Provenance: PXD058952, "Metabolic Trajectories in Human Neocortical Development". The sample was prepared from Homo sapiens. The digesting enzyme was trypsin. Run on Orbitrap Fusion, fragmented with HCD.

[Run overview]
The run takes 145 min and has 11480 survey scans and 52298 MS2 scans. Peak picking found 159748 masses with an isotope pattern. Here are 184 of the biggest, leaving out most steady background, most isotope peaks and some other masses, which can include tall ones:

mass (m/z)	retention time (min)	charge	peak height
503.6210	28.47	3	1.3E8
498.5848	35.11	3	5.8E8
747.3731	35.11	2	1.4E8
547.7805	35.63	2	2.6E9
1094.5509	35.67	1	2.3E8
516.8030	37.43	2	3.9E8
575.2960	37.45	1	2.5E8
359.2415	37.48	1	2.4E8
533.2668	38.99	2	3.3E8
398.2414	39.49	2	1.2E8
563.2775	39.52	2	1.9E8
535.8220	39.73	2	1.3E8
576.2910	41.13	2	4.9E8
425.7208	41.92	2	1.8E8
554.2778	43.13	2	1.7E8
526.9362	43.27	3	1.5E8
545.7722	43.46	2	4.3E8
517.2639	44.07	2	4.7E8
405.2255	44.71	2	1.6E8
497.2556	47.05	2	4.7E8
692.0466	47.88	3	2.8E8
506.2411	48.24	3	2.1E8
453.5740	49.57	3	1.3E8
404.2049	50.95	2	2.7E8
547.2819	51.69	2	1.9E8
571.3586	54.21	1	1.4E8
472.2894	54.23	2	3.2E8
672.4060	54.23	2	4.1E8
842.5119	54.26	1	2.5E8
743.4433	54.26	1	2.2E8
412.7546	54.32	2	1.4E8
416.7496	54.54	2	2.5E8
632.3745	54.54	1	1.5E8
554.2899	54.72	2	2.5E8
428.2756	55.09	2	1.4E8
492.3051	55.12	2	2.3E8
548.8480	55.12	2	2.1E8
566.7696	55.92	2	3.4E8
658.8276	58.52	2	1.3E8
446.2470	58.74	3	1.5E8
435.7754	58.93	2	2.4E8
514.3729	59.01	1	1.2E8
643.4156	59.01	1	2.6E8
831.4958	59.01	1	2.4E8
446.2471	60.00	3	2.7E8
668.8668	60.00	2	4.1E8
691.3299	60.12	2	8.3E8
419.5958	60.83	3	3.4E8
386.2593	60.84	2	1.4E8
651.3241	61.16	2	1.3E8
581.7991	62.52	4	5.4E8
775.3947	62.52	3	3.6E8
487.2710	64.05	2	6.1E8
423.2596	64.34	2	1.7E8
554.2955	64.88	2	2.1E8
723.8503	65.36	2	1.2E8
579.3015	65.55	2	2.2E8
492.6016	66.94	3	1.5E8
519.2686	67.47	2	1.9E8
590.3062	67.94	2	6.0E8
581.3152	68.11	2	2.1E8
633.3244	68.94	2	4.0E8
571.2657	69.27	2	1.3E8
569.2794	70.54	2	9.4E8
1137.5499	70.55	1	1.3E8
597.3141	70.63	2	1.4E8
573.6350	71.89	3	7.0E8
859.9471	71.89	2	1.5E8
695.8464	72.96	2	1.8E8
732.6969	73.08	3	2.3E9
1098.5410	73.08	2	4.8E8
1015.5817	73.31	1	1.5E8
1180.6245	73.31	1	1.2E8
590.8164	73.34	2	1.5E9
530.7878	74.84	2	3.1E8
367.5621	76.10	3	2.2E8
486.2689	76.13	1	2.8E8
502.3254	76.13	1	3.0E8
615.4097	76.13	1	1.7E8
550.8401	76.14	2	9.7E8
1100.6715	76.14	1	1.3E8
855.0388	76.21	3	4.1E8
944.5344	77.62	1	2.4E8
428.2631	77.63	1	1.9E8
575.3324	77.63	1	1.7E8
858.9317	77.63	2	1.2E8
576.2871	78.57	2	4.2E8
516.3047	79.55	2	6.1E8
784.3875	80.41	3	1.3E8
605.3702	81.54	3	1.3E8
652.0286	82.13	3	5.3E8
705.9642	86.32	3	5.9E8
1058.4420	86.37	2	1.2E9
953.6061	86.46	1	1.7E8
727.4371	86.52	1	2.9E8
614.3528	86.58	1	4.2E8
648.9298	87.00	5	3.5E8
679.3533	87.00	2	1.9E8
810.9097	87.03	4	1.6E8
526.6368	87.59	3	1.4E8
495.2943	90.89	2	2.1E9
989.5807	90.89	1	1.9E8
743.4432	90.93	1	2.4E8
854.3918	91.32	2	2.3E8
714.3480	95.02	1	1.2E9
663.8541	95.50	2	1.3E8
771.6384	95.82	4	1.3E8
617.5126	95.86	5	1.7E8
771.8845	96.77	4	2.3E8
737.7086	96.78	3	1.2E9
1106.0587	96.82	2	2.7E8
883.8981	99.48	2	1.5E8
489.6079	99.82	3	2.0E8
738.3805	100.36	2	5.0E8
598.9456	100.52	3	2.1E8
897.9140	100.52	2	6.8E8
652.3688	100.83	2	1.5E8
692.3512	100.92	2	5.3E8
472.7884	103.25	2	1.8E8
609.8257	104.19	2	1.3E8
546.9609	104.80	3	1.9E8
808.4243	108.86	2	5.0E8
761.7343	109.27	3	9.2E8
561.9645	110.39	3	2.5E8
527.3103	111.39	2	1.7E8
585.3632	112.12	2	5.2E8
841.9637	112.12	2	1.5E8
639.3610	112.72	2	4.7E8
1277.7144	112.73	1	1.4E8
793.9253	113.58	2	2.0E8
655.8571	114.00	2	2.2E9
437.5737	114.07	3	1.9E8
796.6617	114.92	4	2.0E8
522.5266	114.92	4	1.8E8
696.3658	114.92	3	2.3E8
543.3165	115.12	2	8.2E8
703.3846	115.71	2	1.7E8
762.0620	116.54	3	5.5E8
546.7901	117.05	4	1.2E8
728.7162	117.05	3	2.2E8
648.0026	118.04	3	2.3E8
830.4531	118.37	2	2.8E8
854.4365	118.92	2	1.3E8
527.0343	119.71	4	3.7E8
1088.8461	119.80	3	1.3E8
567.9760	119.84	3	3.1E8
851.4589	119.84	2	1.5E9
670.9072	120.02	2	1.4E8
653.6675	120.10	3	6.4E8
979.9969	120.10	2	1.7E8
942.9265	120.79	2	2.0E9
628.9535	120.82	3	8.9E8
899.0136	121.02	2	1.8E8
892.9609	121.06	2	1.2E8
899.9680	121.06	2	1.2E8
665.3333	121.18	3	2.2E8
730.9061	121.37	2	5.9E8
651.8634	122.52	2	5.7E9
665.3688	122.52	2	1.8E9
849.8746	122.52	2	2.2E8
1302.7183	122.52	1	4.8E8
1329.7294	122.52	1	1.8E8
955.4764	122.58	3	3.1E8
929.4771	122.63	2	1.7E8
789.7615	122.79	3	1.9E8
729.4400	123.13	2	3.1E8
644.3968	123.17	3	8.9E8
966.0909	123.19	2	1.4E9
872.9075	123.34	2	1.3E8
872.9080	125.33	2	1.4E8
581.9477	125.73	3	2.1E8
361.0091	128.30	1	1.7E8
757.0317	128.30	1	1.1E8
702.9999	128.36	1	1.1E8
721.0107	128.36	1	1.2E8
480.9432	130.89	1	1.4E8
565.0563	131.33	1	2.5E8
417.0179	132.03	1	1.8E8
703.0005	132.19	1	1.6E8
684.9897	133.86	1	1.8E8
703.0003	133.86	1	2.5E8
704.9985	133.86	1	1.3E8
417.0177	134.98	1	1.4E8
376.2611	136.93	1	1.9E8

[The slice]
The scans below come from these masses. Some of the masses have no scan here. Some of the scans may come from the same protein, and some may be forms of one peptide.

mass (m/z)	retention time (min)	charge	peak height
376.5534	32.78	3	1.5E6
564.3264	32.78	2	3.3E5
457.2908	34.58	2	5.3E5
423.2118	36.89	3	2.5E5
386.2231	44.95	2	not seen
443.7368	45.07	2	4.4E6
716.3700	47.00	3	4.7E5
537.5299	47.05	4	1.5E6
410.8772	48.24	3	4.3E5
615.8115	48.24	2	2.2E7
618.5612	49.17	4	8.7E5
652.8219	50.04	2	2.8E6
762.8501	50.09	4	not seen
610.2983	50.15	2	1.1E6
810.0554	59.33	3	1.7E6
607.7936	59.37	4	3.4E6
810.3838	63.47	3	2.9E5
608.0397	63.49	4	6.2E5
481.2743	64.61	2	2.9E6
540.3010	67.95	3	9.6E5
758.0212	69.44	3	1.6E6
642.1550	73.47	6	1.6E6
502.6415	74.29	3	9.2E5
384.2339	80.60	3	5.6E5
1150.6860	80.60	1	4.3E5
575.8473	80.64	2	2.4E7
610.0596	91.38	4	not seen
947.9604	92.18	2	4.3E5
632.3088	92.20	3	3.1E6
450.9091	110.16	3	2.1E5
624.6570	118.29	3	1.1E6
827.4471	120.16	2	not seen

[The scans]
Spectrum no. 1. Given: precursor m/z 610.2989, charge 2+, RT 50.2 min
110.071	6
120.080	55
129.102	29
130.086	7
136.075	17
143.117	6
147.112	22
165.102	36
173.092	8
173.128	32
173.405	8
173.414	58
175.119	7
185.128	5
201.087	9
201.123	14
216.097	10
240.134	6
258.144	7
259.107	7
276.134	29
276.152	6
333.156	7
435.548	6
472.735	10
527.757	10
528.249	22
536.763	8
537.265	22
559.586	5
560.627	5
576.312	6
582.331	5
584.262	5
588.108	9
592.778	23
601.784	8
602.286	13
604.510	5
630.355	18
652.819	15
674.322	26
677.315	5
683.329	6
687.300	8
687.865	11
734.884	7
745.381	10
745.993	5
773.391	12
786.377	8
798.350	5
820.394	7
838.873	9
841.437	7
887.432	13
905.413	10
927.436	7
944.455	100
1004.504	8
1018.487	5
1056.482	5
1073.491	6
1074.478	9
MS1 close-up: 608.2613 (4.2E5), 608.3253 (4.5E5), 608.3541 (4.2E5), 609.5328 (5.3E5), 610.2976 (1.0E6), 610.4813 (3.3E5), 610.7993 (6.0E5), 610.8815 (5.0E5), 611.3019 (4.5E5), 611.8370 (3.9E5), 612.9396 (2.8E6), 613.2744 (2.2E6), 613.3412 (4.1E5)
Interpreted peaks:
  147.112 y1+
  276.152 y2+
  537.265 y4+
  674.322 y5+
  773.391 y6+
  887.432 y7+
  472.735 y8++
  536.763 y9++
  276.134 b2+
  333.156 b3+
  683.329 b6+
  944.455 b8+
  1073.491 b9+
  129.102 y1-H2O+
  130.086 y1-NH3+
  258.144 y2-H2O+
  927.436 y8-NH3+
  527.757 y9-H2O++
  259.107 b2-NH3+
  528.249 b5-H2O+
  601.784 precursor-NH3++
  110.071 immonium H
  120.080 immonium F
Best hit: FQGNVHNFEK (prob. 0.99)
Protein: U5 small nuclear ribonucleoprotein 40 kDa protein (SNRNP40, Q96DI7)

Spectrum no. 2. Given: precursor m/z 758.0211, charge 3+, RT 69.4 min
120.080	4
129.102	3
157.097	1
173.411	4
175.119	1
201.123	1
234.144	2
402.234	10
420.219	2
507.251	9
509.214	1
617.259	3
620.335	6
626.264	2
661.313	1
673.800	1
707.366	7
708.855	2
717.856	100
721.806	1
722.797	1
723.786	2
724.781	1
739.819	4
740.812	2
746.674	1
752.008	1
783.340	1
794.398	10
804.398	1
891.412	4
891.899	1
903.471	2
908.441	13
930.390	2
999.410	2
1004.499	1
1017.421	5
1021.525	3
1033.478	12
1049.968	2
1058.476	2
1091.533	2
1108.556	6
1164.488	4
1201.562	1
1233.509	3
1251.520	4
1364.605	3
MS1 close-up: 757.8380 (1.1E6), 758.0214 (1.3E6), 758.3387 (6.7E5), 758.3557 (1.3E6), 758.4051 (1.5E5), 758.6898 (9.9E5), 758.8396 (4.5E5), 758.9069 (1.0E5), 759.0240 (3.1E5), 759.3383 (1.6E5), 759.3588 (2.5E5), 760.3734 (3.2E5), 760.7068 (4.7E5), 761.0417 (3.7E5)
Interpreted peaks:
  175.119 y1+
  420.219 y4+
  507.251 y5+
  620.335 y6+
  707.366 y7+
  794.398 y8+
  908.441 y9+
  1021.525 y10+
  1108.556 y11+
  1058.476 y20++
  157.097 b2+
  930.390 b9+
  1017.421 b10+
  509.214 b10++
  1164.488 b11+
  1251.520 b12+
  626.264 b12++
  1364.605 b13+
  783.340 b15++
  891.412 y9-NH3+
  1004.499 y10-NH3+
  1091.533 y11-NH3+
  1049.968 y20-NH3++
  999.410 b10-H2O+
  1233.509 b12-H2O+
  617.259 b12-H2O++
  673.800 b13-H2O++
  129.102 a2+
  752.008 precursor-H2O+++
  201.123 SL internal
  120.080 immonium F
Best hit: GVSGDRDENSFSLNSSISSSAR (prob. 0.99)
Protein: Microtubule-associated protein 2 (MAP2, P11137)

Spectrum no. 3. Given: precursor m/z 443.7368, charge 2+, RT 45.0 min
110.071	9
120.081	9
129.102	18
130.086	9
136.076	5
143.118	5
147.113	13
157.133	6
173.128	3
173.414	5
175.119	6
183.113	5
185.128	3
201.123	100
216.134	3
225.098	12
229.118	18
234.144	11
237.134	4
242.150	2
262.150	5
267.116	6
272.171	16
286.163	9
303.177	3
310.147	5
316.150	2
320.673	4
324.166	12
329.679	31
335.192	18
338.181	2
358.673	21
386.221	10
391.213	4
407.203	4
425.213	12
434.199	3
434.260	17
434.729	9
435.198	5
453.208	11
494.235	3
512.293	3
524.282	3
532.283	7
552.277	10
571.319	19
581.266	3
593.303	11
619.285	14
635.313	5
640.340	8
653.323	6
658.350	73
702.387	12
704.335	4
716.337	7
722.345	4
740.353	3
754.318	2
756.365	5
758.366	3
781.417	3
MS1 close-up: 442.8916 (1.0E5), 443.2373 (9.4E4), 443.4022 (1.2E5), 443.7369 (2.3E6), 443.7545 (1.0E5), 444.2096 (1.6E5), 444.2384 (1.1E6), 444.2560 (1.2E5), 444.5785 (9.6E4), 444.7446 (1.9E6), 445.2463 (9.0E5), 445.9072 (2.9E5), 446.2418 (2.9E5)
Interpreted peaks:
  147.113 y1+
  234.144 y2+
  335.192 y3+
  434.260 y4+
  571.319 y5+
  286.163 y5++
  658.350 y6+
  329.679 y6++
  386.221 y7++
  229.118 b2+
  316.150 b3+
  453.208 b4+
  552.277 b5+
  653.323 b6+
  740.353 b7+
  129.102 y1-H2O+
  130.086 y1-NH3+
  216.134 y2-H2O+
  640.340 y6-H2O+
  320.673 y6-H2O++
  435.198 b4-H2O+
  635.313 b6-H2O+
  722.345 b7-H2O+
  201.123 a2+
  425.213 a4+
  524.282 a5+
  434.729 precursor-H2O++
  225.098 SH internal
  237.134 HV internal
  324.166 SHV internal
  338.181 LSH internal
  110.071 immonium H
Best hit: DLSHVTSK (prob. 0.99)
Protein: Microtubule-associated protein 2 (MAP2, P11137)

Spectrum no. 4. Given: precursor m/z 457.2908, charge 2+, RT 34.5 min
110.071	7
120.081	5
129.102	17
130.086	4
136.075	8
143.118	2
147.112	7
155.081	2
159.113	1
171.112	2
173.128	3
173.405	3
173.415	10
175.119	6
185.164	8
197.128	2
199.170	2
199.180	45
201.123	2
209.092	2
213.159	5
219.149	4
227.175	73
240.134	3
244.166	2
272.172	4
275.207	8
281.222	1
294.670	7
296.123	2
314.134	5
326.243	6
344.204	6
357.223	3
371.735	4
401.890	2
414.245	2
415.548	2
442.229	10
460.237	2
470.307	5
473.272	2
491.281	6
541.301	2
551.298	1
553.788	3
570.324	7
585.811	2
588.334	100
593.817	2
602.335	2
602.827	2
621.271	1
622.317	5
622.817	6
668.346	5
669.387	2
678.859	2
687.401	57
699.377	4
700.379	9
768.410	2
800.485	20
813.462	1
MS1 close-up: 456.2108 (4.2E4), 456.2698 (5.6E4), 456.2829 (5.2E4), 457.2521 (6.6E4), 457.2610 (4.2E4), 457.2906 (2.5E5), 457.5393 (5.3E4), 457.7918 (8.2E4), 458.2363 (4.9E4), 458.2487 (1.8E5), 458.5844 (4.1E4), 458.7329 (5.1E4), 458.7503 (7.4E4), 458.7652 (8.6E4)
Interpreted peaks:
  147.112 y1+
  275.207 y2+
  491.281 y4+
  588.334 y5+
  294.670 y5++
  687.401 y6+
  344.204 y6++
  800.485 y7+
  227.175 b2+
  326.243 b3+
  129.102 y1-H2O+
  130.086 y1-NH3+
  473.272 y4-H2O+
  570.324 y5-H2O+
  669.387 y6-H2O+
  199.180 a2+
  185.164 LV-CO internal
  197.128 VP internal
  213.159 LV internal
  296.123 PSE-H2O internal
  314.134 PSE internal
  442.229 PSEK internal
Best hit: ILVPSEKK (prob. 0.99)
Protein: Microtubule-associated protein 2 (MAP2, P11137)

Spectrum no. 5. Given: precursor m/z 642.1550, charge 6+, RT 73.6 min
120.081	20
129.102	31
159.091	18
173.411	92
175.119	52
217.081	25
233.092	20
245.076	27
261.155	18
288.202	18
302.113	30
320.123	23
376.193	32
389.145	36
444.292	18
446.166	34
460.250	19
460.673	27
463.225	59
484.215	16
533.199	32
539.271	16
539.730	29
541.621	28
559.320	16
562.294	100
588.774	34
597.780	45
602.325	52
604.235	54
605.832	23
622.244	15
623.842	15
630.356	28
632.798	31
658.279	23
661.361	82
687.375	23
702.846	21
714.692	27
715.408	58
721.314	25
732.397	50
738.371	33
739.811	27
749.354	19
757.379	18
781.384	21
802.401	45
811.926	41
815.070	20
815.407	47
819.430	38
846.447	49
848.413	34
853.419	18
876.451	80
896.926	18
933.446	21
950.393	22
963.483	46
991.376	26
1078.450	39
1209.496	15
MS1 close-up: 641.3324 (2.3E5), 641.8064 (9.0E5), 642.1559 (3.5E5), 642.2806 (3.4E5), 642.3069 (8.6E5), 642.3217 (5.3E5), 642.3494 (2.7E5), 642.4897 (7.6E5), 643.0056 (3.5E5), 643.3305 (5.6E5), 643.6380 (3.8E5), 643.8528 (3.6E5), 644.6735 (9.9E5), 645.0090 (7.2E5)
Interpreted peaks:
  175.119 y1+
  444.292 y4+
  630.356 y6+
  811.926 y16++
  541.621 y16+++
  714.692 y21+++
  738.371 y22+++
  781.384 y23+++
  815.070 y24+++
  245.076 b2+
  749.354 b7+
  597.780 b11++
  702.846 b13++
  896.926 b17++
  588.774 b11-H2O++
  217.081 a2+
  159.091 immonium W
  815.407 y24+++ isotope
Best hit: DEAKAPHWTSAPLTEASAHSHPPEIKDQGGAGEGLVR with an M+1 precursor (prob. 0.90)
Protein: Microtubule-associated protein 2 (MAP2, P11137)

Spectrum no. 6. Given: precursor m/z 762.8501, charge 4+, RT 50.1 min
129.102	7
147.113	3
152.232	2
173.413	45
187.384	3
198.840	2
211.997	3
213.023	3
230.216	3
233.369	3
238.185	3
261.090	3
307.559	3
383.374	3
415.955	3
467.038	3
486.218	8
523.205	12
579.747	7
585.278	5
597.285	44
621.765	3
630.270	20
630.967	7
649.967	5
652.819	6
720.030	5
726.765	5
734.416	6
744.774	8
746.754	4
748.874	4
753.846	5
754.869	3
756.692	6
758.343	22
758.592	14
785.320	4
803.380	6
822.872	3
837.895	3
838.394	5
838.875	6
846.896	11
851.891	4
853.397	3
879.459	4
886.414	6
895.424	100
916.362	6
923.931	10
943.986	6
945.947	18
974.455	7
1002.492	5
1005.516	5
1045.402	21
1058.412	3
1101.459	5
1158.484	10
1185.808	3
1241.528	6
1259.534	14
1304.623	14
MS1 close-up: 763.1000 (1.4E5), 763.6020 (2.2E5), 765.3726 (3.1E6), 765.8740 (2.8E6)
Interpreted peaks:
  147.113 y1+
  1005.516 y8+
  1304.623 y11+
  652.819 y11++
  803.380 y14++
  846.896 y15++
  895.424 y16++
  597.285 y16+++
  945.947 y17++
  630.967 y17+++
  1002.492 y18++
  261.090 b2+
  916.362 b7+
  1045.402 b8+
  523.205 b8++
  1158.484 b9+
  579.747 b9++
  1259.534 b10+
  630.270 b10++
  129.102 y1-H2O+
  837.895 y15-H2O++
  886.414 y16-H2O++
  1241.528 b10-H2O+
  758.343 precursor-H2O++++
  758.592 precursor-NH3++++
  486.218 PSTAE internal
  838.394 y15-H2O++ isotope
Best hit: MEFHDQQELTPSTAEPSDQKEKESEK (prob. 0.90)
Protein: Microtubule-associated protein 2 (MAP2, P11137)

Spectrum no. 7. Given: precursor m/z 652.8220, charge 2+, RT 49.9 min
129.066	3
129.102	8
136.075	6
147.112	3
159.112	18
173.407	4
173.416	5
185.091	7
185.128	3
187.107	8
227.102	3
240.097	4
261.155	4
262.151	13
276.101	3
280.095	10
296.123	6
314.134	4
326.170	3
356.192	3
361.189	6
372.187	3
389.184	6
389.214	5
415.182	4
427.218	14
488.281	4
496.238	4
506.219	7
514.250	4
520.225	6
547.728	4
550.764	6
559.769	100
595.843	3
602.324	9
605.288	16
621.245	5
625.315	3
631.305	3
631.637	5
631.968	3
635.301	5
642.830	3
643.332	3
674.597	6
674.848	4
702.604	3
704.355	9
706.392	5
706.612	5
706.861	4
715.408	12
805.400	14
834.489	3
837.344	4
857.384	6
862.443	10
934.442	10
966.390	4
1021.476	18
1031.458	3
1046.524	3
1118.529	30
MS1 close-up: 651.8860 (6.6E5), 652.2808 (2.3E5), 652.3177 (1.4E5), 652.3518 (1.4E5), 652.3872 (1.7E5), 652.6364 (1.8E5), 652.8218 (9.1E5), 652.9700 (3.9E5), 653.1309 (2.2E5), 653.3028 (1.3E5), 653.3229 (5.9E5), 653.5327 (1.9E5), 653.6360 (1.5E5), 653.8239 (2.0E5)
Interpreted peaks:
  262.151 y2+
  506.219 y4+
  605.288 y5+
  704.355 y6+
  805.400 y7+
  934.442 y8+
  1021.476 y9+
  1118.529 y10+
  559.769 y10++
  187.107 b2+
  550.764 y10-H2O++
  159.112 a2+
  185.091 PS internal
  296.123 PSE-H2O internal
  314.134 PSE internal
  415.182 PSET internal
  514.250 PSETV internal
Best hit: SVPSETVVEDSR (prob. 0.99)
Protein: Microtubule-associated protein 2 (MAP2, P11137)

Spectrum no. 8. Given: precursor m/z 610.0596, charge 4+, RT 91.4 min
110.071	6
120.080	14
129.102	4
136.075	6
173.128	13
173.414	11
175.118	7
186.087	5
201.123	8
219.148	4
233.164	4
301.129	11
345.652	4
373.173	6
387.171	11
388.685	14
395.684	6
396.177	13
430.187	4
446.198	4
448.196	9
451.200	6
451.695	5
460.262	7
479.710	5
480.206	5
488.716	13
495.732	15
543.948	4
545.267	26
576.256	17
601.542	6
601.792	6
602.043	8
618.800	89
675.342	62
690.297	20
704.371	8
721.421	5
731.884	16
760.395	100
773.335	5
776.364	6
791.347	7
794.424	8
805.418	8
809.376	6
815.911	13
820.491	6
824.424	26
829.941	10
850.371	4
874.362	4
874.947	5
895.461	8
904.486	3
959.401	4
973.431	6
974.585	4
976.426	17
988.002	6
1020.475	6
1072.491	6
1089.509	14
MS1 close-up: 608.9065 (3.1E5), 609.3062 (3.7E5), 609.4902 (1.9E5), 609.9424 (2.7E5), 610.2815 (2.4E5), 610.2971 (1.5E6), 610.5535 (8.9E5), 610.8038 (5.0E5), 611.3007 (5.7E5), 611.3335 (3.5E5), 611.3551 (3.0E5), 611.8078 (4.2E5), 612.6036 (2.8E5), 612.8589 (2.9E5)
Interpreted peaks:
  794.424 y14++
  829.941 y15++
  895.461 y16++
  988.002 y18++
  201.123 b2+
  850.371 b8+
  1089.509 b20++
  129.102 y1-H2O+
  173.128 a2+
  120.080 immonium F
Best hit: ISDFGQMASGLNIDDRRATELK (prob. 0.90)
Protein: Microtubule-associated protein 2 (MAP2, P11137)

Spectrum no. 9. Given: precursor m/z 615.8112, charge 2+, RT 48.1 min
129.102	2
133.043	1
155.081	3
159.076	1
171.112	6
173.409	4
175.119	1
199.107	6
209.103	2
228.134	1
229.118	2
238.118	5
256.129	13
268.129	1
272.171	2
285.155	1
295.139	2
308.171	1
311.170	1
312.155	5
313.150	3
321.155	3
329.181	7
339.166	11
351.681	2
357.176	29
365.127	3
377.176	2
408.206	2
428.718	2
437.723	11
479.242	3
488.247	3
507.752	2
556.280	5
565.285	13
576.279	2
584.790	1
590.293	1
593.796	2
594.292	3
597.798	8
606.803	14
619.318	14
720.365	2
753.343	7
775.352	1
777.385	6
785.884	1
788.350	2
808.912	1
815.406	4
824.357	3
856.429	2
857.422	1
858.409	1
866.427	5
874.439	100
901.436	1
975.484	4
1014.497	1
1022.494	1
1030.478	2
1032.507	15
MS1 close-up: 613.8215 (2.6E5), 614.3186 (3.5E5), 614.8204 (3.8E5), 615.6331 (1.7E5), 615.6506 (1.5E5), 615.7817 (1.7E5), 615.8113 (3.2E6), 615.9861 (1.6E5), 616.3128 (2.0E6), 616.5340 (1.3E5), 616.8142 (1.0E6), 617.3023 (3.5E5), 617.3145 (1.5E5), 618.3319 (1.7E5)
Interpreted peaks:
  175.119 y1+
  272.171 y2+
  619.318 y5+
  720.365 y6+
  777.385 y7+
  874.439 y8+
  437.723 y8++
  975.484 y9+
  488.247 y9++
  1032.507 y10+
  565.285 y11++
  199.107 b2+
  256.129 b3+
  357.176 b4+
  351.681 y6-H2O++
  856.429 y8-H2O+
  428.718 y8-H2O++
  479.242 y9-H2O++
  1014.497 y10-H2O+
  507.752 y10-H2O++
  556.280 y11-H2O++
  238.118 b3-H2O+
  339.166 b4-H2O+
  594.292 b7-H2O+
  171.112 a2+
  228.134 a3+
  329.181 a4+
  606.803 precursor-H2O++
  155.081 PG internal
  159.076 GT internal
  313.150 GTPG internal
Best hit: TPGTPGTPSYPR (prob. 0.99)
Protein: Microtubule-associated protein 2 (MAP2, P11137)

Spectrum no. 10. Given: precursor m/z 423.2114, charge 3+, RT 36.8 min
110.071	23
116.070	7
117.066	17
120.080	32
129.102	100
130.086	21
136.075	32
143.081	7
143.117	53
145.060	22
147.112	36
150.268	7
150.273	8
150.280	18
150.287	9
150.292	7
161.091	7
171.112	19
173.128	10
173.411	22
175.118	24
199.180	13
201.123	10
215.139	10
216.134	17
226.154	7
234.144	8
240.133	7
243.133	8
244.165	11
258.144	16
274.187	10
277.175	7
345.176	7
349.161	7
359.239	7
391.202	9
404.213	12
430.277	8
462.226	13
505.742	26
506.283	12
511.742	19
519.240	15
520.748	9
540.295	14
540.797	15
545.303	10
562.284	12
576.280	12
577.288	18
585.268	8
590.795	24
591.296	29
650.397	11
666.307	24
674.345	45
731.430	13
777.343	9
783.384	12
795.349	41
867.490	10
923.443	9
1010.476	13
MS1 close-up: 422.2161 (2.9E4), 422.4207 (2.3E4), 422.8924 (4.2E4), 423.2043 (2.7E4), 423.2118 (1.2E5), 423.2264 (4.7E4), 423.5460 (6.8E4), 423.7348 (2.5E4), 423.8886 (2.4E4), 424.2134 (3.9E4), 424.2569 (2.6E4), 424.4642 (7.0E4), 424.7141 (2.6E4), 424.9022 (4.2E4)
Interpreted peaks:
  147.112 y1+
  404.213 y3+
  519.240 y4+
  666.307 y5+
  795.349 y6+
  923.443 y7+
  462.226 y7++
  1010.476 y8+
  505.742 y8++
  562.284 y9++
  590.795 y10++
  145.060 b2+
  258.144 b3+
  345.176 b4+
  129.102 y1-H2O+
  130.086 y1-NH3+
  777.343 y6-H2O+
  240.133 b3-H2O+
  117.066 a2+
  120.080 immonium F
  591.296 y10++ isotope
Best hit: SGLSKEFDQEK (prob. 0.99)
Protein: Microtubule-associated protein 2 (MAP2, P11137)

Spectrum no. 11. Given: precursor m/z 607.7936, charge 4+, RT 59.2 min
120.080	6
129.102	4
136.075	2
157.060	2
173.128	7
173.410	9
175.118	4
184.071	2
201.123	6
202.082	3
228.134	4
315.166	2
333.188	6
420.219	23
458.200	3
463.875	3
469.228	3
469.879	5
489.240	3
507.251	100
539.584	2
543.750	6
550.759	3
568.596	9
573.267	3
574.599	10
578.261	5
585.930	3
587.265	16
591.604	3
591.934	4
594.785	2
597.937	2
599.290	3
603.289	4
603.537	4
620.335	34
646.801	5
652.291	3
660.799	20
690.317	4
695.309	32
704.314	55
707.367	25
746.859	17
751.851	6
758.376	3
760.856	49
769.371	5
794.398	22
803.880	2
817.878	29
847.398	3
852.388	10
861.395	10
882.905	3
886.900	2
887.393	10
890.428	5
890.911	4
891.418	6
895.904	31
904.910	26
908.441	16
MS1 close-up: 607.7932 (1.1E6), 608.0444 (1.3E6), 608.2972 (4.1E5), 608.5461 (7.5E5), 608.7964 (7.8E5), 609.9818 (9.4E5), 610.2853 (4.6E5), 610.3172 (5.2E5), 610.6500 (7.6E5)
Against scan 2, this peptide measures about 156.10 Da heavier. Recurring here: that scan's y1+, y4+, y5+, y6+, y7+, y8+ and y9+. Moved by the same mass, divided by the ion's charge: that scan's b10++ to 587.265 (b11++ here), b12++ to 704.314 (b13++ here), b15++ to 861.395 (b16++ here).
Interpreted peaks:
  175.118 y1+
  333.188 y3+
  420.219 y4+
  507.251 y5+
  620.335 y6+
  707.367 y7+
  794.398 y8+
  908.441 y9+
  543.750 b10++
  587.265 b11++
  660.799 b12++
  704.314 b13++
  469.879 b13+++
  760.856 b14++
  817.878 b15++
  861.395 b16++
  574.599 b16+++
  904.910 b17++
  489.240 y5-H2O+
  890.428 y9-H2O+
  891.418 y9-NH3+
  578.261 b11-H2O++
  652.291 b12-NH3++
  695.309 b13-H2O++
  751.851 b14-H2O++
  852.388 b16-H2O++
  895.904 b17-H2O++
  603.289 precursor-H2O++++
  603.537 precursor-NH3++++
  173.128 SL-CO internal
  184.071 NS-H2O internal
  201.123 SL internal
  202.082 NS internal
  228.134 LN internal
  315.166 SLN internal
  120.080 immonium F
Best hit: RGVSGDRDENSFSLNSSISSSAR (prob. 0.99)
Protein: Microtubule-associated protein 2 (MAP2, P11137)

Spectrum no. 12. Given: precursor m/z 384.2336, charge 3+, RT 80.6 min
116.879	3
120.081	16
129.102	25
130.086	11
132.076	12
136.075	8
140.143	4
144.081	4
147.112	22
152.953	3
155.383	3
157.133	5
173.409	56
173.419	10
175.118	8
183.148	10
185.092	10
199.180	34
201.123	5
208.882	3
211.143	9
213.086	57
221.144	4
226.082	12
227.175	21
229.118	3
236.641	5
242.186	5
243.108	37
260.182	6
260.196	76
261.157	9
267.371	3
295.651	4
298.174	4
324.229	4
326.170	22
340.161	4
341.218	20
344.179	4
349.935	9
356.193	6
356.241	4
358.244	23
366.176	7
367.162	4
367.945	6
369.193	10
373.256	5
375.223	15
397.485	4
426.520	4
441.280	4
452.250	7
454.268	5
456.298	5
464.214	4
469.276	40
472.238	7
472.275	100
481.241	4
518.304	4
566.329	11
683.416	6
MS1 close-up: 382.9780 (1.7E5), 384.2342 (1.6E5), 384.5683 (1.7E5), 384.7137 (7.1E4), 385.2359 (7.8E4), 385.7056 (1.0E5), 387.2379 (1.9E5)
Interpreted peaks:
  147.112 y1+
  260.196 y2+
  375.223 y3+
  472.275 y4+
  236.641 y4++
  227.175 b2+
  341.218 b3+
  469.276 b4+
  566.329 b5+
  129.102 y1-H2O+
  130.086 y1-NH3+
  242.186 y2-H2O+
  454.268 y4-H2O+
  452.250 b4-NH3+
  199.180 a2+
  441.280 a4+
  183.148 PL-CO internal
  185.092 PD-CO internal
  201.123 DL-CO internal
  211.143 PL internal
  213.086 PD internal
  229.118 DL internal
  243.108 NQ internal
  326.170 LPD internal
  340.161 NQP internal
  356.193 INQ internal
Best hit: LINQPLPDLK (prob. 0.99)
Protein: Microtubule-associated protein 2 (MAP2, P11137)

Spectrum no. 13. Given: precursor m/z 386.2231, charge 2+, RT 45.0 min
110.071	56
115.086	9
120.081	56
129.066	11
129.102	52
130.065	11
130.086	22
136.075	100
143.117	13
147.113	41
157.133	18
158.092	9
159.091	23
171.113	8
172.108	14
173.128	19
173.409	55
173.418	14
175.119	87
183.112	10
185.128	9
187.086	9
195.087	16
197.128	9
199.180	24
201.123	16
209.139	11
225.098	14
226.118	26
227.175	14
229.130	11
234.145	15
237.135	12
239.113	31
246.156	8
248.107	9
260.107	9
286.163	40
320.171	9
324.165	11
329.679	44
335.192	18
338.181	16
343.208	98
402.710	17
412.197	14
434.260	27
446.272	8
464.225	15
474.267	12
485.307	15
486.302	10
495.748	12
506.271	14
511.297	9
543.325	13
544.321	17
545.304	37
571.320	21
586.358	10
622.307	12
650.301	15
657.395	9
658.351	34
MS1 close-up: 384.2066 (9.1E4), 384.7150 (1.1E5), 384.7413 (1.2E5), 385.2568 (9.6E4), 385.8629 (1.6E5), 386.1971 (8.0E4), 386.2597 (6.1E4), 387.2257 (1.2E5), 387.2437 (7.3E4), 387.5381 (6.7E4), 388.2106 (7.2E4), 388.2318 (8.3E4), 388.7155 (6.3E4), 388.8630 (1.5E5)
Relative to scan 3, the neutral mass is about 115.03 Da lighter. Recurring here: scan 3's y1+, y2+, y3+, y4+, y5+, y5++, y6+ and y6++. Shifted by that mass: that scan's b3+ to 201.123 (b2+ here), b4+ to 338.181 (b3+ here).
Interpreted peaks:
  147.113 y1+
  234.145 y2+
  335.192 y3+
  434.260 y4+
  571.320 y5+
  286.163 y5++
  658.351 y6+
  329.679 y6++
  201.123 b2+
  338.181 b3+
  129.102 y1-H2O+
  130.086 y1-NH3+
  183.112 b2-H2O+
  320.171 b3-H2O+
  173.128 a2+
  324.165 SHV internal
  110.071 immonium H
Best hit: LSHVTSK (prob. 0.99)
Protein: Microtubule-associated protein 2 (MAP2, P11137)

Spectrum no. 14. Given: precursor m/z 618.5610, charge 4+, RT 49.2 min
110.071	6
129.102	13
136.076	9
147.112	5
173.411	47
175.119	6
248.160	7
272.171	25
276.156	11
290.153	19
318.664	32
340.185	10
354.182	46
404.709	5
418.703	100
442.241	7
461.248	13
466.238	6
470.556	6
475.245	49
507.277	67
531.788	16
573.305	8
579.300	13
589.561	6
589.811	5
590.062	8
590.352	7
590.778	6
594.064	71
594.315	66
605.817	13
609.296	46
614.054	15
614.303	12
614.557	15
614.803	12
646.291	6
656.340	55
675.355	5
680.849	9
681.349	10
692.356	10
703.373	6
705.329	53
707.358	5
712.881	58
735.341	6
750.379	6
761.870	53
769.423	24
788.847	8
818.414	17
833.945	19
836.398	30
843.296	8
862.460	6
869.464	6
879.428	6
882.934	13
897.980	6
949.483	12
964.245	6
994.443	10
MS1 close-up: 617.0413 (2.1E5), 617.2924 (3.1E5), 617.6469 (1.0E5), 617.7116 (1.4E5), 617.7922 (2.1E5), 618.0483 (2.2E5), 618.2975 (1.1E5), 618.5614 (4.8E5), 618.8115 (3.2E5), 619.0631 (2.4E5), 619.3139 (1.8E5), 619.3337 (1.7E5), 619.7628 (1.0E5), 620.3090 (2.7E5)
Interpreted peaks:
  175.119 y1+
  272.171 y2+
  703.373 y7+
  507.277 y10++
  590.778 y11++
  705.329 y13++
  470.556 y13+++
  761.870 y14++
  818.414 y15++
  882.934 y16++
  442.241 b4+
  579.300 b5+
  290.153 b5++
  318.664 b6++
  707.358 b7+
  354.182 b7++
  836.398 b8+
  418.703 b8++
  949.483 b9+
  475.245 b9++
  531.788 b10++
  605.817 y12-H3PO4++
  646.291 y12-NH3++
  656.340 y13-H3PO4++
  712.881 y14-H3PO4++
  769.423 y15-H3PO4++
  833.945 y16-H3PO4++
  869.464 y17-H3PO4++
  897.980 y18-H3PO4++
  466.238 b9-H2O++
  573.305 b11-H2O++
  680.849 b13-H3PO4++
  594.064 precursor-H3PO4++++
  614.054 precursor-H2O++++
  614.303 precursor-NH3++++
  110.071 immonium H
  594.315 precursor-H3PO4++++ isotope
  614.557 precursor-NH3++++ isotope
  614.803 precursor-NH3++++ 2nd isotope
  681.349 b13-H3PO4++ isotope
Best hit: ARVDHGAEIITQS[+79.9663]PGRSSVASPR (prob. 0.98)
Protein: Microtubule-associated protein 2 (MAP2, P11137)

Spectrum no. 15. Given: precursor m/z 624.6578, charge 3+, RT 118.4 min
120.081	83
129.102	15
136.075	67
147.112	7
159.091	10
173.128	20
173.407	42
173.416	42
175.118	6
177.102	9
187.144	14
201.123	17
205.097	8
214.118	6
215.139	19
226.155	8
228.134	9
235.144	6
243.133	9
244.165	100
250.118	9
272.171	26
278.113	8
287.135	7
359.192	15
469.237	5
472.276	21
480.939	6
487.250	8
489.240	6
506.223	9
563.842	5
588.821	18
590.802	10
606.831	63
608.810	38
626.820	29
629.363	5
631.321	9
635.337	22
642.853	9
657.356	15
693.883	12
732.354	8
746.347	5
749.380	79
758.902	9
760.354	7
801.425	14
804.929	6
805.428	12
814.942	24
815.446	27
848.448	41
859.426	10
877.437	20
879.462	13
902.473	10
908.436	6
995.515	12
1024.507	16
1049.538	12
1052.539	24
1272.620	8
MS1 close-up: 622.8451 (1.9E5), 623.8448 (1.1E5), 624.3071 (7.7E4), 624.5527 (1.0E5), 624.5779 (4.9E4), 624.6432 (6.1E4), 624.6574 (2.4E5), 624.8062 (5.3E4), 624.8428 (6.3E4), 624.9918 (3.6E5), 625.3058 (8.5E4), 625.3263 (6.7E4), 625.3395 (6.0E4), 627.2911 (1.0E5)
Interpreted peaks:
  147.112 y1+
  244.165 y2+
  359.192 y3+
  472.276 y4+
  635.337 y5+
  749.380 y6+
  848.448 y7+
  995.515 y8+
  1052.539 y9+
  1272.620 y11+
  215.139 b2+
  487.250 b5+
  657.356 b7+
  877.437 b9+
  1024.507 b10+
  129.102 y1-H2O+
  226.155 y2-H2O+
  732.354 y6-NH3+
  469.237 b5-H2O+
  859.426 b9-H2O+
  187.144 a2+
  629.363 a7+
  173.128 SL-CO internal
  177.102 GF-CO internal
  201.123 SL internal
  205.097 GF internal
  214.118 VN internal
  250.118 NY-CO internal
  278.113 NY internal
  287.135 TGQ internal
  506.223 NYID internal
  120.081 immonium F
  136.075 immonium Y
Best hit: ITGQSLGYGFVNYIDPK (prob. 0.99)
Protein: ELAV-like protein 4 (ELAVL4, P26378) (or a close relative)

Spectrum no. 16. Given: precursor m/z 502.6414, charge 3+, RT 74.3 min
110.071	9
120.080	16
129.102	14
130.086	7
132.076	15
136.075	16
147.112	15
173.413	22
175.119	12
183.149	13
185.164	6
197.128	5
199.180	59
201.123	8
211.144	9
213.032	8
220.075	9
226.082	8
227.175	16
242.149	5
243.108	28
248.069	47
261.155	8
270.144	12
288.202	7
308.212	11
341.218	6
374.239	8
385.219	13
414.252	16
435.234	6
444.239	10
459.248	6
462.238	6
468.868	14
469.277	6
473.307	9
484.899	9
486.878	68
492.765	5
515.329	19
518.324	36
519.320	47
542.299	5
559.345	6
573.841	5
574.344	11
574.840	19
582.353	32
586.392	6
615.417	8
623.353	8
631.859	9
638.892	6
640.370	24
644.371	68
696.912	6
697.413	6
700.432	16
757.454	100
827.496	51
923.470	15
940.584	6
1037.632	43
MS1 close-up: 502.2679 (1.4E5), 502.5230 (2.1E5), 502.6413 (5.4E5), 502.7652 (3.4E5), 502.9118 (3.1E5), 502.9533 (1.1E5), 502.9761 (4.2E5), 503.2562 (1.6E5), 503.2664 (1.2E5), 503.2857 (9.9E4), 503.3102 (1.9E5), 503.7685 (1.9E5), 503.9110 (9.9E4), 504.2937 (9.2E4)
Relative to scan 12, the neutral mass is about 355.22 Da heavier. Recurring here: scan 12's b2+, b3+, b4+ and y1+. Shifted by that mass, divided by the ion's charge: that scan's y2+ to 615.417 (y5+ here), y4+ to 827.496 (y7+ here), y4++ to 414.252 (y7++ here).
Interpreted peaks:
  147.112 y1+
  615.417 y5+
  308.212 y5++
  827.496 y7+
  414.252 y7++
  940.584 y8+
  1037.632 y9+
  519.320 y9++
  640.370 y11++
  696.912 y12++
  227.175 b2+
  341.218 b3+
  469.277 b4+
  573.841 b10++
  129.102 y1-H2O+
  130.086 y1-NH3+
  574.344 y10-H2O++
  574.840 y10-NH3++
  631.859 y11-NH3++
  199.180 a2+
  697.413 y12++ isotope
Best hit: LINQPLPDLK[+14.0157]NVK (prob. 0.50) or other (prob. 0.50)
Protein: Microtubule-associated protein 2 (MAP2, P11137), if the peptide is right

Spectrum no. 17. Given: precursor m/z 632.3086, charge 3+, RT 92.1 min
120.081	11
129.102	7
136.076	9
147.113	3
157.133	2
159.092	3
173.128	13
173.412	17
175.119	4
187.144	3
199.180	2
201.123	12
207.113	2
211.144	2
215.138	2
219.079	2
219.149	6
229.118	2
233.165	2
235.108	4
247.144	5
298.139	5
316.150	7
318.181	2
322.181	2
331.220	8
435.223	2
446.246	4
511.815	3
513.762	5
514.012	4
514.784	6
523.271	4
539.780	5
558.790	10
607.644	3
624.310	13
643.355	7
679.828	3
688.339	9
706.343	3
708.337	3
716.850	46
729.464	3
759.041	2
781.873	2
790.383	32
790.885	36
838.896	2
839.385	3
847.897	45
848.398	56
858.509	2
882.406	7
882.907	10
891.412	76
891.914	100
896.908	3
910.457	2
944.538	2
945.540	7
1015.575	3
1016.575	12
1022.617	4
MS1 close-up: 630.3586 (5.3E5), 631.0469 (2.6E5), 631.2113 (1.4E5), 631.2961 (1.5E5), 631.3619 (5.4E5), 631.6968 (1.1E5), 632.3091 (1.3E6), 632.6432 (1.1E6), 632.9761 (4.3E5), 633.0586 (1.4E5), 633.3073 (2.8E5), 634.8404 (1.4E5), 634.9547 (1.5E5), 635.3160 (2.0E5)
Relative to scan 8, the neutral mass is about 542.31 Da lighter. Recurring here: scan 8's b2+. Moved by the same mass, divided by the ion's charge: that scan's y14++ to 523.271 (y9++ here), y15++ to 558.790 (y10++ here), y16++ to 624.310 (y11++ here), y18++ to 716.850 (y13++ here).
Interpreted peaks:
  175.119 y1+
  331.220 y2+
  446.246 y3+
  523.271 y9++
  558.790 y10++
  624.310 y11++
  688.339 y12++
  716.850 y13++
  790.383 y14++
  847.897 y15++
  891.412 y16++
  201.123 b2+
  316.150 b3+
  679.828 y12-NH3++
  708.337 y13-NH3++
  781.873 y14-NH3++
  838.896 y15-H2O++
  839.385 y15-NH3++
  882.406 y16-H2O++
  882.907 y16-NH3++
  298.139 b3-H2O+
  173.128 a2+
  229.118 ID internal
  120.081 immonium F
  790.885 y14++ isotope
  848.398 y15++ isotope
  891.914 y16++ isotope
Best hit: ISDFGQMASGLNIDDRR (prob. 0.99)
Protein: Microtubule-associated protein 2 (MAP2, P11137)

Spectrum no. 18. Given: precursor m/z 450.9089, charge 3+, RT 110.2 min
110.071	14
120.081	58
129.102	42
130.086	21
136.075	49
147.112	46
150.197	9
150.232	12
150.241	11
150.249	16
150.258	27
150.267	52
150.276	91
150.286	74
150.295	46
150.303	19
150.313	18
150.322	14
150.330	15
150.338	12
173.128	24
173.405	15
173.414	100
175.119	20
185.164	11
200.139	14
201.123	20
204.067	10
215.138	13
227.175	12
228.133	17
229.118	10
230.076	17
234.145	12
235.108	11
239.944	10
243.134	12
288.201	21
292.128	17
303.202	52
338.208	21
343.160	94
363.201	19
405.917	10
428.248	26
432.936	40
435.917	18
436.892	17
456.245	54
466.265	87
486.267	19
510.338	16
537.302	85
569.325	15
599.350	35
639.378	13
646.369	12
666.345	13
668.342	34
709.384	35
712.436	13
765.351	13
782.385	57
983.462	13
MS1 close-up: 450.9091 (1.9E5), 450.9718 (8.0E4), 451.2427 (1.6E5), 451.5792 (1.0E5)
Interpreted peaks:
  147.112 y1+
  303.202 y3+
  466.265 y4+
  537.302 y5+
  668.342 y6+
  782.385 y7+
  229.118 b2+
  343.160 b3+
  456.245 b4+
  569.325 b5+
  129.102 y1-H2O+
  130.086 y1-NH3+
  765.351 y7-NH3+
  666.345 b6-NH3+
  201.123 a2+
  428.248 a4+
  292.128 AYG internal
  136.075 immonium Y
Best hit: LDNLLNMAYGVK (prob. 0.99)
Protein: ELAV-like protein 4 (ELAVL4, P26378) (or a close relative)

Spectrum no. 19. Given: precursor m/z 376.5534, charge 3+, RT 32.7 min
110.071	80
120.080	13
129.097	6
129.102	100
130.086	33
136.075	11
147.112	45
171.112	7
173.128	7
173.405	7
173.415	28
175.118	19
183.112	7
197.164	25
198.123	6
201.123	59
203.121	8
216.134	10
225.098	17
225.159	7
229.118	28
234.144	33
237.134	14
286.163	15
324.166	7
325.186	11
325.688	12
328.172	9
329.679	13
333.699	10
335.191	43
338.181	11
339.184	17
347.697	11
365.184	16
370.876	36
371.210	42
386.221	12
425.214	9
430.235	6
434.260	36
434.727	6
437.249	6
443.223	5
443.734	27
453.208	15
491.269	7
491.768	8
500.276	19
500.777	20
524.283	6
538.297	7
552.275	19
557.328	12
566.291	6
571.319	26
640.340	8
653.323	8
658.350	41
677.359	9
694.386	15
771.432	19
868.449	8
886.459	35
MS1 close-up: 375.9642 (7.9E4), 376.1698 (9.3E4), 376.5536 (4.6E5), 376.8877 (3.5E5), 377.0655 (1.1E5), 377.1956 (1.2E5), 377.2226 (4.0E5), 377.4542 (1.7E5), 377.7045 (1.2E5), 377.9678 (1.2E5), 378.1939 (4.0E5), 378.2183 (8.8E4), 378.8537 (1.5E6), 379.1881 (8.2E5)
Against scan 3, this peptide measures about 241.18 Da heavier. Shared peaks include that scan's y2+, y3+, y4+, y5+, y5++, y6+, y6++ and y7++. Shifted by that mass: that scan's b3+ to 557.328 (b5+ here), b4+ to 694.386 (b6+ here).
Interpreted peaks:
  147.112 y1+
  234.144 y2+
  335.191 y3+
  434.260 y4+
  571.319 y5+
  286.163 y5++
  658.350 y6+
  329.679 y6++
  771.432 y7+
  386.221 y7++
  886.459 y8+
  443.734 y8++
  500.276 y9++
  557.328 b5+
  694.386 b6+
  347.697 b6++
  491.269 b9++
  129.102 y1-H2O+
  130.086 y1-NH3+
  216.134 y2-H2O+
  640.340 y6-H2O+
  868.449 y8-H2O+
  434.727 y8-H2O++
  225.159 b2-NH3+
  677.359 b6-NH3+
  339.184 b6-NH3++
  370.876 precursor-NH3+++
  173.128 LS-CO internal
  183.112 LS-H2O internal
  201.123 LS internal
  225.098 SH internal
  229.118 ID internal
  237.134 HV internal
  324.166 SHV internal
  338.181 LSH internal
  425.214 SHVT internal
  437.249 LSHV internal
  453.208 DLSH internal
  110.071 immonium H
  371.210 precursor-NH3+++ isotope
  500.777 y9++ isotope
Best hit: KIDLSHVTSK (prob. 0.99)
Protein: Microtubule-associated protein 2 (MAP2, P11137)

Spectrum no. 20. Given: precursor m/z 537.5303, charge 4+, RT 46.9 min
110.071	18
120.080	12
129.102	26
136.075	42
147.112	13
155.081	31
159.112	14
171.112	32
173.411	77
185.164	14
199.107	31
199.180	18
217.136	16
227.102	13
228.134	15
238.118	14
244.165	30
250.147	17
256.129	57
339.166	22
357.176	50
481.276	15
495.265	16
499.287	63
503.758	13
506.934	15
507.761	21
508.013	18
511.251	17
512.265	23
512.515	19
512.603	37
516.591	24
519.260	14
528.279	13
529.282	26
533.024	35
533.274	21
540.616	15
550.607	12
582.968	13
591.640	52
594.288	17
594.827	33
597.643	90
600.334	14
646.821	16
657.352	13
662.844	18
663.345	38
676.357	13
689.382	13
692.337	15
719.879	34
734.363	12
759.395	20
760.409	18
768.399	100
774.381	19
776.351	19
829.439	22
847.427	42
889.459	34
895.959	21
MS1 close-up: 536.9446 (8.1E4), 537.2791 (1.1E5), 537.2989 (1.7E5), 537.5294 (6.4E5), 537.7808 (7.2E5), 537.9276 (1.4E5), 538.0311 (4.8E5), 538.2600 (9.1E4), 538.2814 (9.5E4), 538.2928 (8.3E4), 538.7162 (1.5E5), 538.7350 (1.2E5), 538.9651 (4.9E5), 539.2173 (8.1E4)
Compared with scan 9, this peptide measures about 916.48 Da heavier. Recurring here: scan 9's b2+, b3+ and b4+. Shifted by that mass, divided by the ion's charge: scan 9's y8++ to 895.959 (y17++ here).
Interpreted peaks:
  147.112 y1+
  244.165 y2+
  499.287 y5+
  250.147 y5++
  600.334 y6+
  594.827 y11++
  676.357 y12++
  719.879 y13++
  768.399 y14++
  512.603 y14+++
  847.427 y16++
  895.959 y17++
  597.643 y17+++
  512.265 y20++++
  199.107 b2+
  256.129 b3+
  357.176 b4+
  511.251 b6+
  774.381 b15++
  516.591 b15+++
  129.102 y1-H2O+
  481.276 y5-H2O+
  759.395 y14-H2O++
  238.118 b3-H2O+
  339.166 b4-H2O+
  594.288 b7-H2O+
  171.112 a2+
  228.134 a3+
  533.024 precursor-H2O++++
  533.274 precursor-NH3++++
  155.081 PG internal
  110.071 immonium H
  136.075 immonium Y
  512.515 y20++++ isotope
Best hit: TPGTPGTPSYPRTPHTPGTPK (prob. 0.98)
Protein: Microtubule-associated protein 2 (MAP2, P11137)

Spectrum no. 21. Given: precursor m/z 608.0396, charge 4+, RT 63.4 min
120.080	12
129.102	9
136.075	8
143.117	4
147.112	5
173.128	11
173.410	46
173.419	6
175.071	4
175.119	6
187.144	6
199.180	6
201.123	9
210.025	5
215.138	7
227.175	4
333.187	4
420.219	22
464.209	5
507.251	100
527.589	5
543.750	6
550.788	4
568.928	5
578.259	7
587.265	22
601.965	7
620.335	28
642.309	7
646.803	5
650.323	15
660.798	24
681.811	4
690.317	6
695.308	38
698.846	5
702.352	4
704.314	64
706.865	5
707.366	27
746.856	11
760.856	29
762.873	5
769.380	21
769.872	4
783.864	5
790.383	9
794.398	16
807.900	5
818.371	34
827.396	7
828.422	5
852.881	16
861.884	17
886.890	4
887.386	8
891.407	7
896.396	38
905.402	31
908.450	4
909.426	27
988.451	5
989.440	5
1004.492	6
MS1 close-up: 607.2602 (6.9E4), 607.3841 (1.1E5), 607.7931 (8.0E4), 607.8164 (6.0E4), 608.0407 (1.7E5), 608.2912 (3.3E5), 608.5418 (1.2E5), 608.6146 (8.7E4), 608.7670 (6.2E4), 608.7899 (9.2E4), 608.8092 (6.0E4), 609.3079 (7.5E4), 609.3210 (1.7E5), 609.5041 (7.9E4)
Compared with scan 11, this peptide measures about 0.98 Da heavier. Shared peaks include scan 11's b14++, y1+, y3+, y4+, y5+, y6+, y7+ and y8+. Shifted by that mass, divided by the ion's charge: that scan's b15++ to 818.371, b16++ to 861.884, b17++ to 905.402, y9+ to 909.426.
Interpreted peaks:
  175.119 y1+
  333.187 y3+
  420.219 y4+
  507.251 y5+
  620.335 y6+
  707.366 y7+
  794.398 y8+
  909.426 y9+
  543.750 b10++
  587.265 b11++
  660.798 b12++
  704.314 b13++
  760.856 b14++
  818.371 b15++
  861.884 b16++
  905.402 b17++
  891.407 y9-H2O+
  1004.492 y10-H2O+
  578.259 b11-H2O++
  695.308 b13-H2O++
  852.881 b16-H2O++
  896.396 b17-H2O++
  173.128 SL-CO internal
  175.071 SS internal
  201.123 SL internal
  120.080 immonium F
Best hit: RGVSGDRDENSFSLN[+0.9840]SSISSSAR (prob. 0.99)
Protein: Microtubule-associated protein 2 (MAP2, P11137)

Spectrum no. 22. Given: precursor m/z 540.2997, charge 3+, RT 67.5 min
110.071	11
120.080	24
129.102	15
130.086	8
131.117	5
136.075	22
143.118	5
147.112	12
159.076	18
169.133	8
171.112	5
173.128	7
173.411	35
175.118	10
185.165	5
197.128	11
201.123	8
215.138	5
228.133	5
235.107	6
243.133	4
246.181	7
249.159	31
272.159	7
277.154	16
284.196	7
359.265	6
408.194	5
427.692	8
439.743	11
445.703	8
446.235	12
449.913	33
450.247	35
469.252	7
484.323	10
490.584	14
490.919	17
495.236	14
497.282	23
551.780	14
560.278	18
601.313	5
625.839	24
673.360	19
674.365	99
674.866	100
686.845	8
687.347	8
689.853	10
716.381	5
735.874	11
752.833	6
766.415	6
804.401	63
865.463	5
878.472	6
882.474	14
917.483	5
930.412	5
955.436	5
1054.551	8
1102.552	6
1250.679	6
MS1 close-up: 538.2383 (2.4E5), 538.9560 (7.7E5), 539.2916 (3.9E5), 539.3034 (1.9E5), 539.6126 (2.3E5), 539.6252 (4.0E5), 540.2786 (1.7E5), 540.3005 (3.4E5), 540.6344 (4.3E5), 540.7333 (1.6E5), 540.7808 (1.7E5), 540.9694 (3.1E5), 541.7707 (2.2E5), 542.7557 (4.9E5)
Interpreted peaks:
  147.112 y1+
  246.181 y2+
  359.265 y3+
  1054.551 y9+
  1250.679 y11+
  625.839 y11++
  674.365 y12++
  449.913 y12+++
  159.076 b2+
  272.159 b3+
  129.102 y1-H2O+
  130.086 y1-NH3+
  110.071 immonium H
  450.247 y12+++ isotope
  674.866 y12++ isotope
Best hit: TGLPPVTDENHVIVK (prob. 0.99)
Protein: Microtubule-associated protein 2 (MAP2, P11137)
Further peaks fit a co-eluting peptide: YIMLNPSSR, 2+, precursor 540.78. Ions: y1+ 175.118, b2+ 277.154, b3+ 408.194, y4+ 446.235, y5+ 560.278, y6+ 673.360, y7+ 804.401, y8+ 917.483

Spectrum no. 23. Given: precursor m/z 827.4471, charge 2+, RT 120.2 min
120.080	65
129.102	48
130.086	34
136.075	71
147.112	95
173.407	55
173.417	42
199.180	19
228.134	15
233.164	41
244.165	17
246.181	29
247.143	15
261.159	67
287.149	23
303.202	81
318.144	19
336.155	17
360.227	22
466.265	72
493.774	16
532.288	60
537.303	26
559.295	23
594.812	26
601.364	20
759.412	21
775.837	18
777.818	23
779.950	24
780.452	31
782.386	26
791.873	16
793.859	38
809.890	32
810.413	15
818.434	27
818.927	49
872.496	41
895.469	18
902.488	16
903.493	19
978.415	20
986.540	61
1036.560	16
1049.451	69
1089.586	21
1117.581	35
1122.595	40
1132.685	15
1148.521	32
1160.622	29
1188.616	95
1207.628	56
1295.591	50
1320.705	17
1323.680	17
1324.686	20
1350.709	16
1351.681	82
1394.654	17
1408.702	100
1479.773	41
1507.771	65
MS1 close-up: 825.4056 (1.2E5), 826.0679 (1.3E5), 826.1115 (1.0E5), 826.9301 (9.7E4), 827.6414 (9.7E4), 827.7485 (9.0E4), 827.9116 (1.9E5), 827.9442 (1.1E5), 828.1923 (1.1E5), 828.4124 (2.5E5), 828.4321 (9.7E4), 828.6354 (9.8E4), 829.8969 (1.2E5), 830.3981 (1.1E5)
Against scan 18, this peptide measures about 303.17 Da heavier. Shared peaks include scan 18's y1+, y3+, y4+, y5+ and y7+. Shifted by that mass: scan 18's b2+ to 532.288 (b4+ here), b4+ to 759.412 (b6+ here), b5+ to 872.496 (b7+ here).
Interpreted peaks:
  147.112 y1+
  246.181 y2+
  303.202 y3+
  466.265 y4+
  537.303 y5+
  782.386 y7+
  895.469 y8+
  1122.595 y10+
  1350.709 y12+
  532.288 b4+
  759.412 b6+
  872.496 b7+
  986.540 b8+
  493.774 b8++
  1117.581 b9+
  559.295 b9++
  1188.616 b10+
  594.812 b10++
  1351.681 b11+
  1408.702 b12+
  1507.771 b13+
  129.102 y1-H2O+
  130.086 y1-NH3+
  287.149 b2-NH3+
  1089.586 a9+
  1160.622 a10+
  1323.680 a11+
  1479.773 a13+
  818.434 precursor-H2O++
  818.927 precursor-NH3++
  228.134 NL internal
  120.080 immonium F
  136.075 immonium Y
  1324.686 a11+ isotope
Best hit: FRLDNLLNMAYGVK (prob. 0.99)
Protein: ELAV-like protein 4 (ELAVL4, P26378) (or a close relative)
Further peaks fit a co-eluting peptide: FLVFVANFDENDPK, 2+, precursor 827.91. Ions: y2+ 244.165, b2+ 261.159, b3+ 360.227, y8+ 978.415, y9+ 1049.451, y10+ 1148.521, y11+ 1295.591, y12+ 1394.654

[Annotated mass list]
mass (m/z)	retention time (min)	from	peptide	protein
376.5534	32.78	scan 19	KIDLSHVTSK	MAP2
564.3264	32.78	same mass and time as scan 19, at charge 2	KIDLSHVTSK	MAP2
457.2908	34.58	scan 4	ILVPSEKK	MAP2
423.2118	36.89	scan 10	SGLSKEFDQEK	MAP2
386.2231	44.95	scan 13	LSHVTSK	MAP2
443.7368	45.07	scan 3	DLSHVTSK	MAP2
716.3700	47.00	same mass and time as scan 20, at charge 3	TPGTPGTPSYPRTPHTPGTPK	MAP2
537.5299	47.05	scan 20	TPGTPGTPSYPRTPHTPGTPK	MAP2
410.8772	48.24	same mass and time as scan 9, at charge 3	TPGTPGTPSYPR	MAP2
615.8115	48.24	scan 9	TPGTPGTPSYPR	MAP2
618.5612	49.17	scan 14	ARVDHGAEIITQS[+79.9663]PGRSSVASPR	MAP2
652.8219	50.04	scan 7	SVPSETVVEDSR	MAP2
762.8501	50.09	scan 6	MEFHDQQELTPSTAEPSDQKEKESEK	MAP2
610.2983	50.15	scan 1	FQGNVHNFEK	SNRNP40
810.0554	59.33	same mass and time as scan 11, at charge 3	RGVSGDRDENSFSLNSSISSSAR	MAP2
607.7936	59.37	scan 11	RGVSGDRDENSFSLNSSISSSAR	MAP2
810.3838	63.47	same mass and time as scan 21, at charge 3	RGVSGDRDENSFSLN[+0.9840]SSISSSAR	MAP2
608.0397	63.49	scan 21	RGVSGDRDENSFSLN[+0.9840]SSISSSAR	MAP2
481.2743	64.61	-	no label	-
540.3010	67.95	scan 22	TGLPPVTDENHVIVK	MAP2
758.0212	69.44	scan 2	GVSGDRDENSFSLNSSISSSAR	MAP2
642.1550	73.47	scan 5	DEAKAPHWTSAPLTEASAHSHPPEIKDQGGAGEGLVR with an M+1 precursor	MAP2
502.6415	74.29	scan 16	LINQPLPDLK[+14.0157]NVK (uncertain)	MAP2, if the peptide is right
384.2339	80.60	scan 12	LINQPLPDLK	MAP2
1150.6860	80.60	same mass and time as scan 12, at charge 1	LINQPLPDLK	MAP2
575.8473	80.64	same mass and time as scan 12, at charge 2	LINQPLPDLK	MAP2
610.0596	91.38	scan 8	ISDFGQMASGLNIDDRRATELK	MAP2
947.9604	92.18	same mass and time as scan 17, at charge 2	ISDFGQMASGLNIDDRR	MAP2
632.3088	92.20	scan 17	ISDFGQMASGLNIDDRR	MAP2
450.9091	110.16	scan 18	LDNLLNMAYGVK	ELAVL4 (or a close relative)
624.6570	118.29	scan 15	ITGQSLGYGFVNYIDPK	ELAVL4 (or a close relative)
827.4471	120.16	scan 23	FRLDNLLNMAYGVK	ELAVL4 (or a close relative)

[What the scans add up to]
- Scans 2, 3, 4, 5, 6, 7, 8, 9, 10, 11, 12, 13, 14, 17, 19, 20, 21 and 22: 17 peptides of Microtubule-associated protein 2 (MAP2, P11137). These scans cover residues 7-43, 159-184, 833-859, 944-954, 1050-1071, 1552-1574, 1613-1633, 1636-1643, 1662-1671, 1698-1707 and 1770-1792 of its 1827 residues. Scan 16 may belong here too.
- Scans 15, 18 and 23: 3 peptides of ELAV-like protein 4 (ELAVL4, P26378). These scans cover residues 87-103 and 249-262 of its 385 residues. Each could also come from a close relative.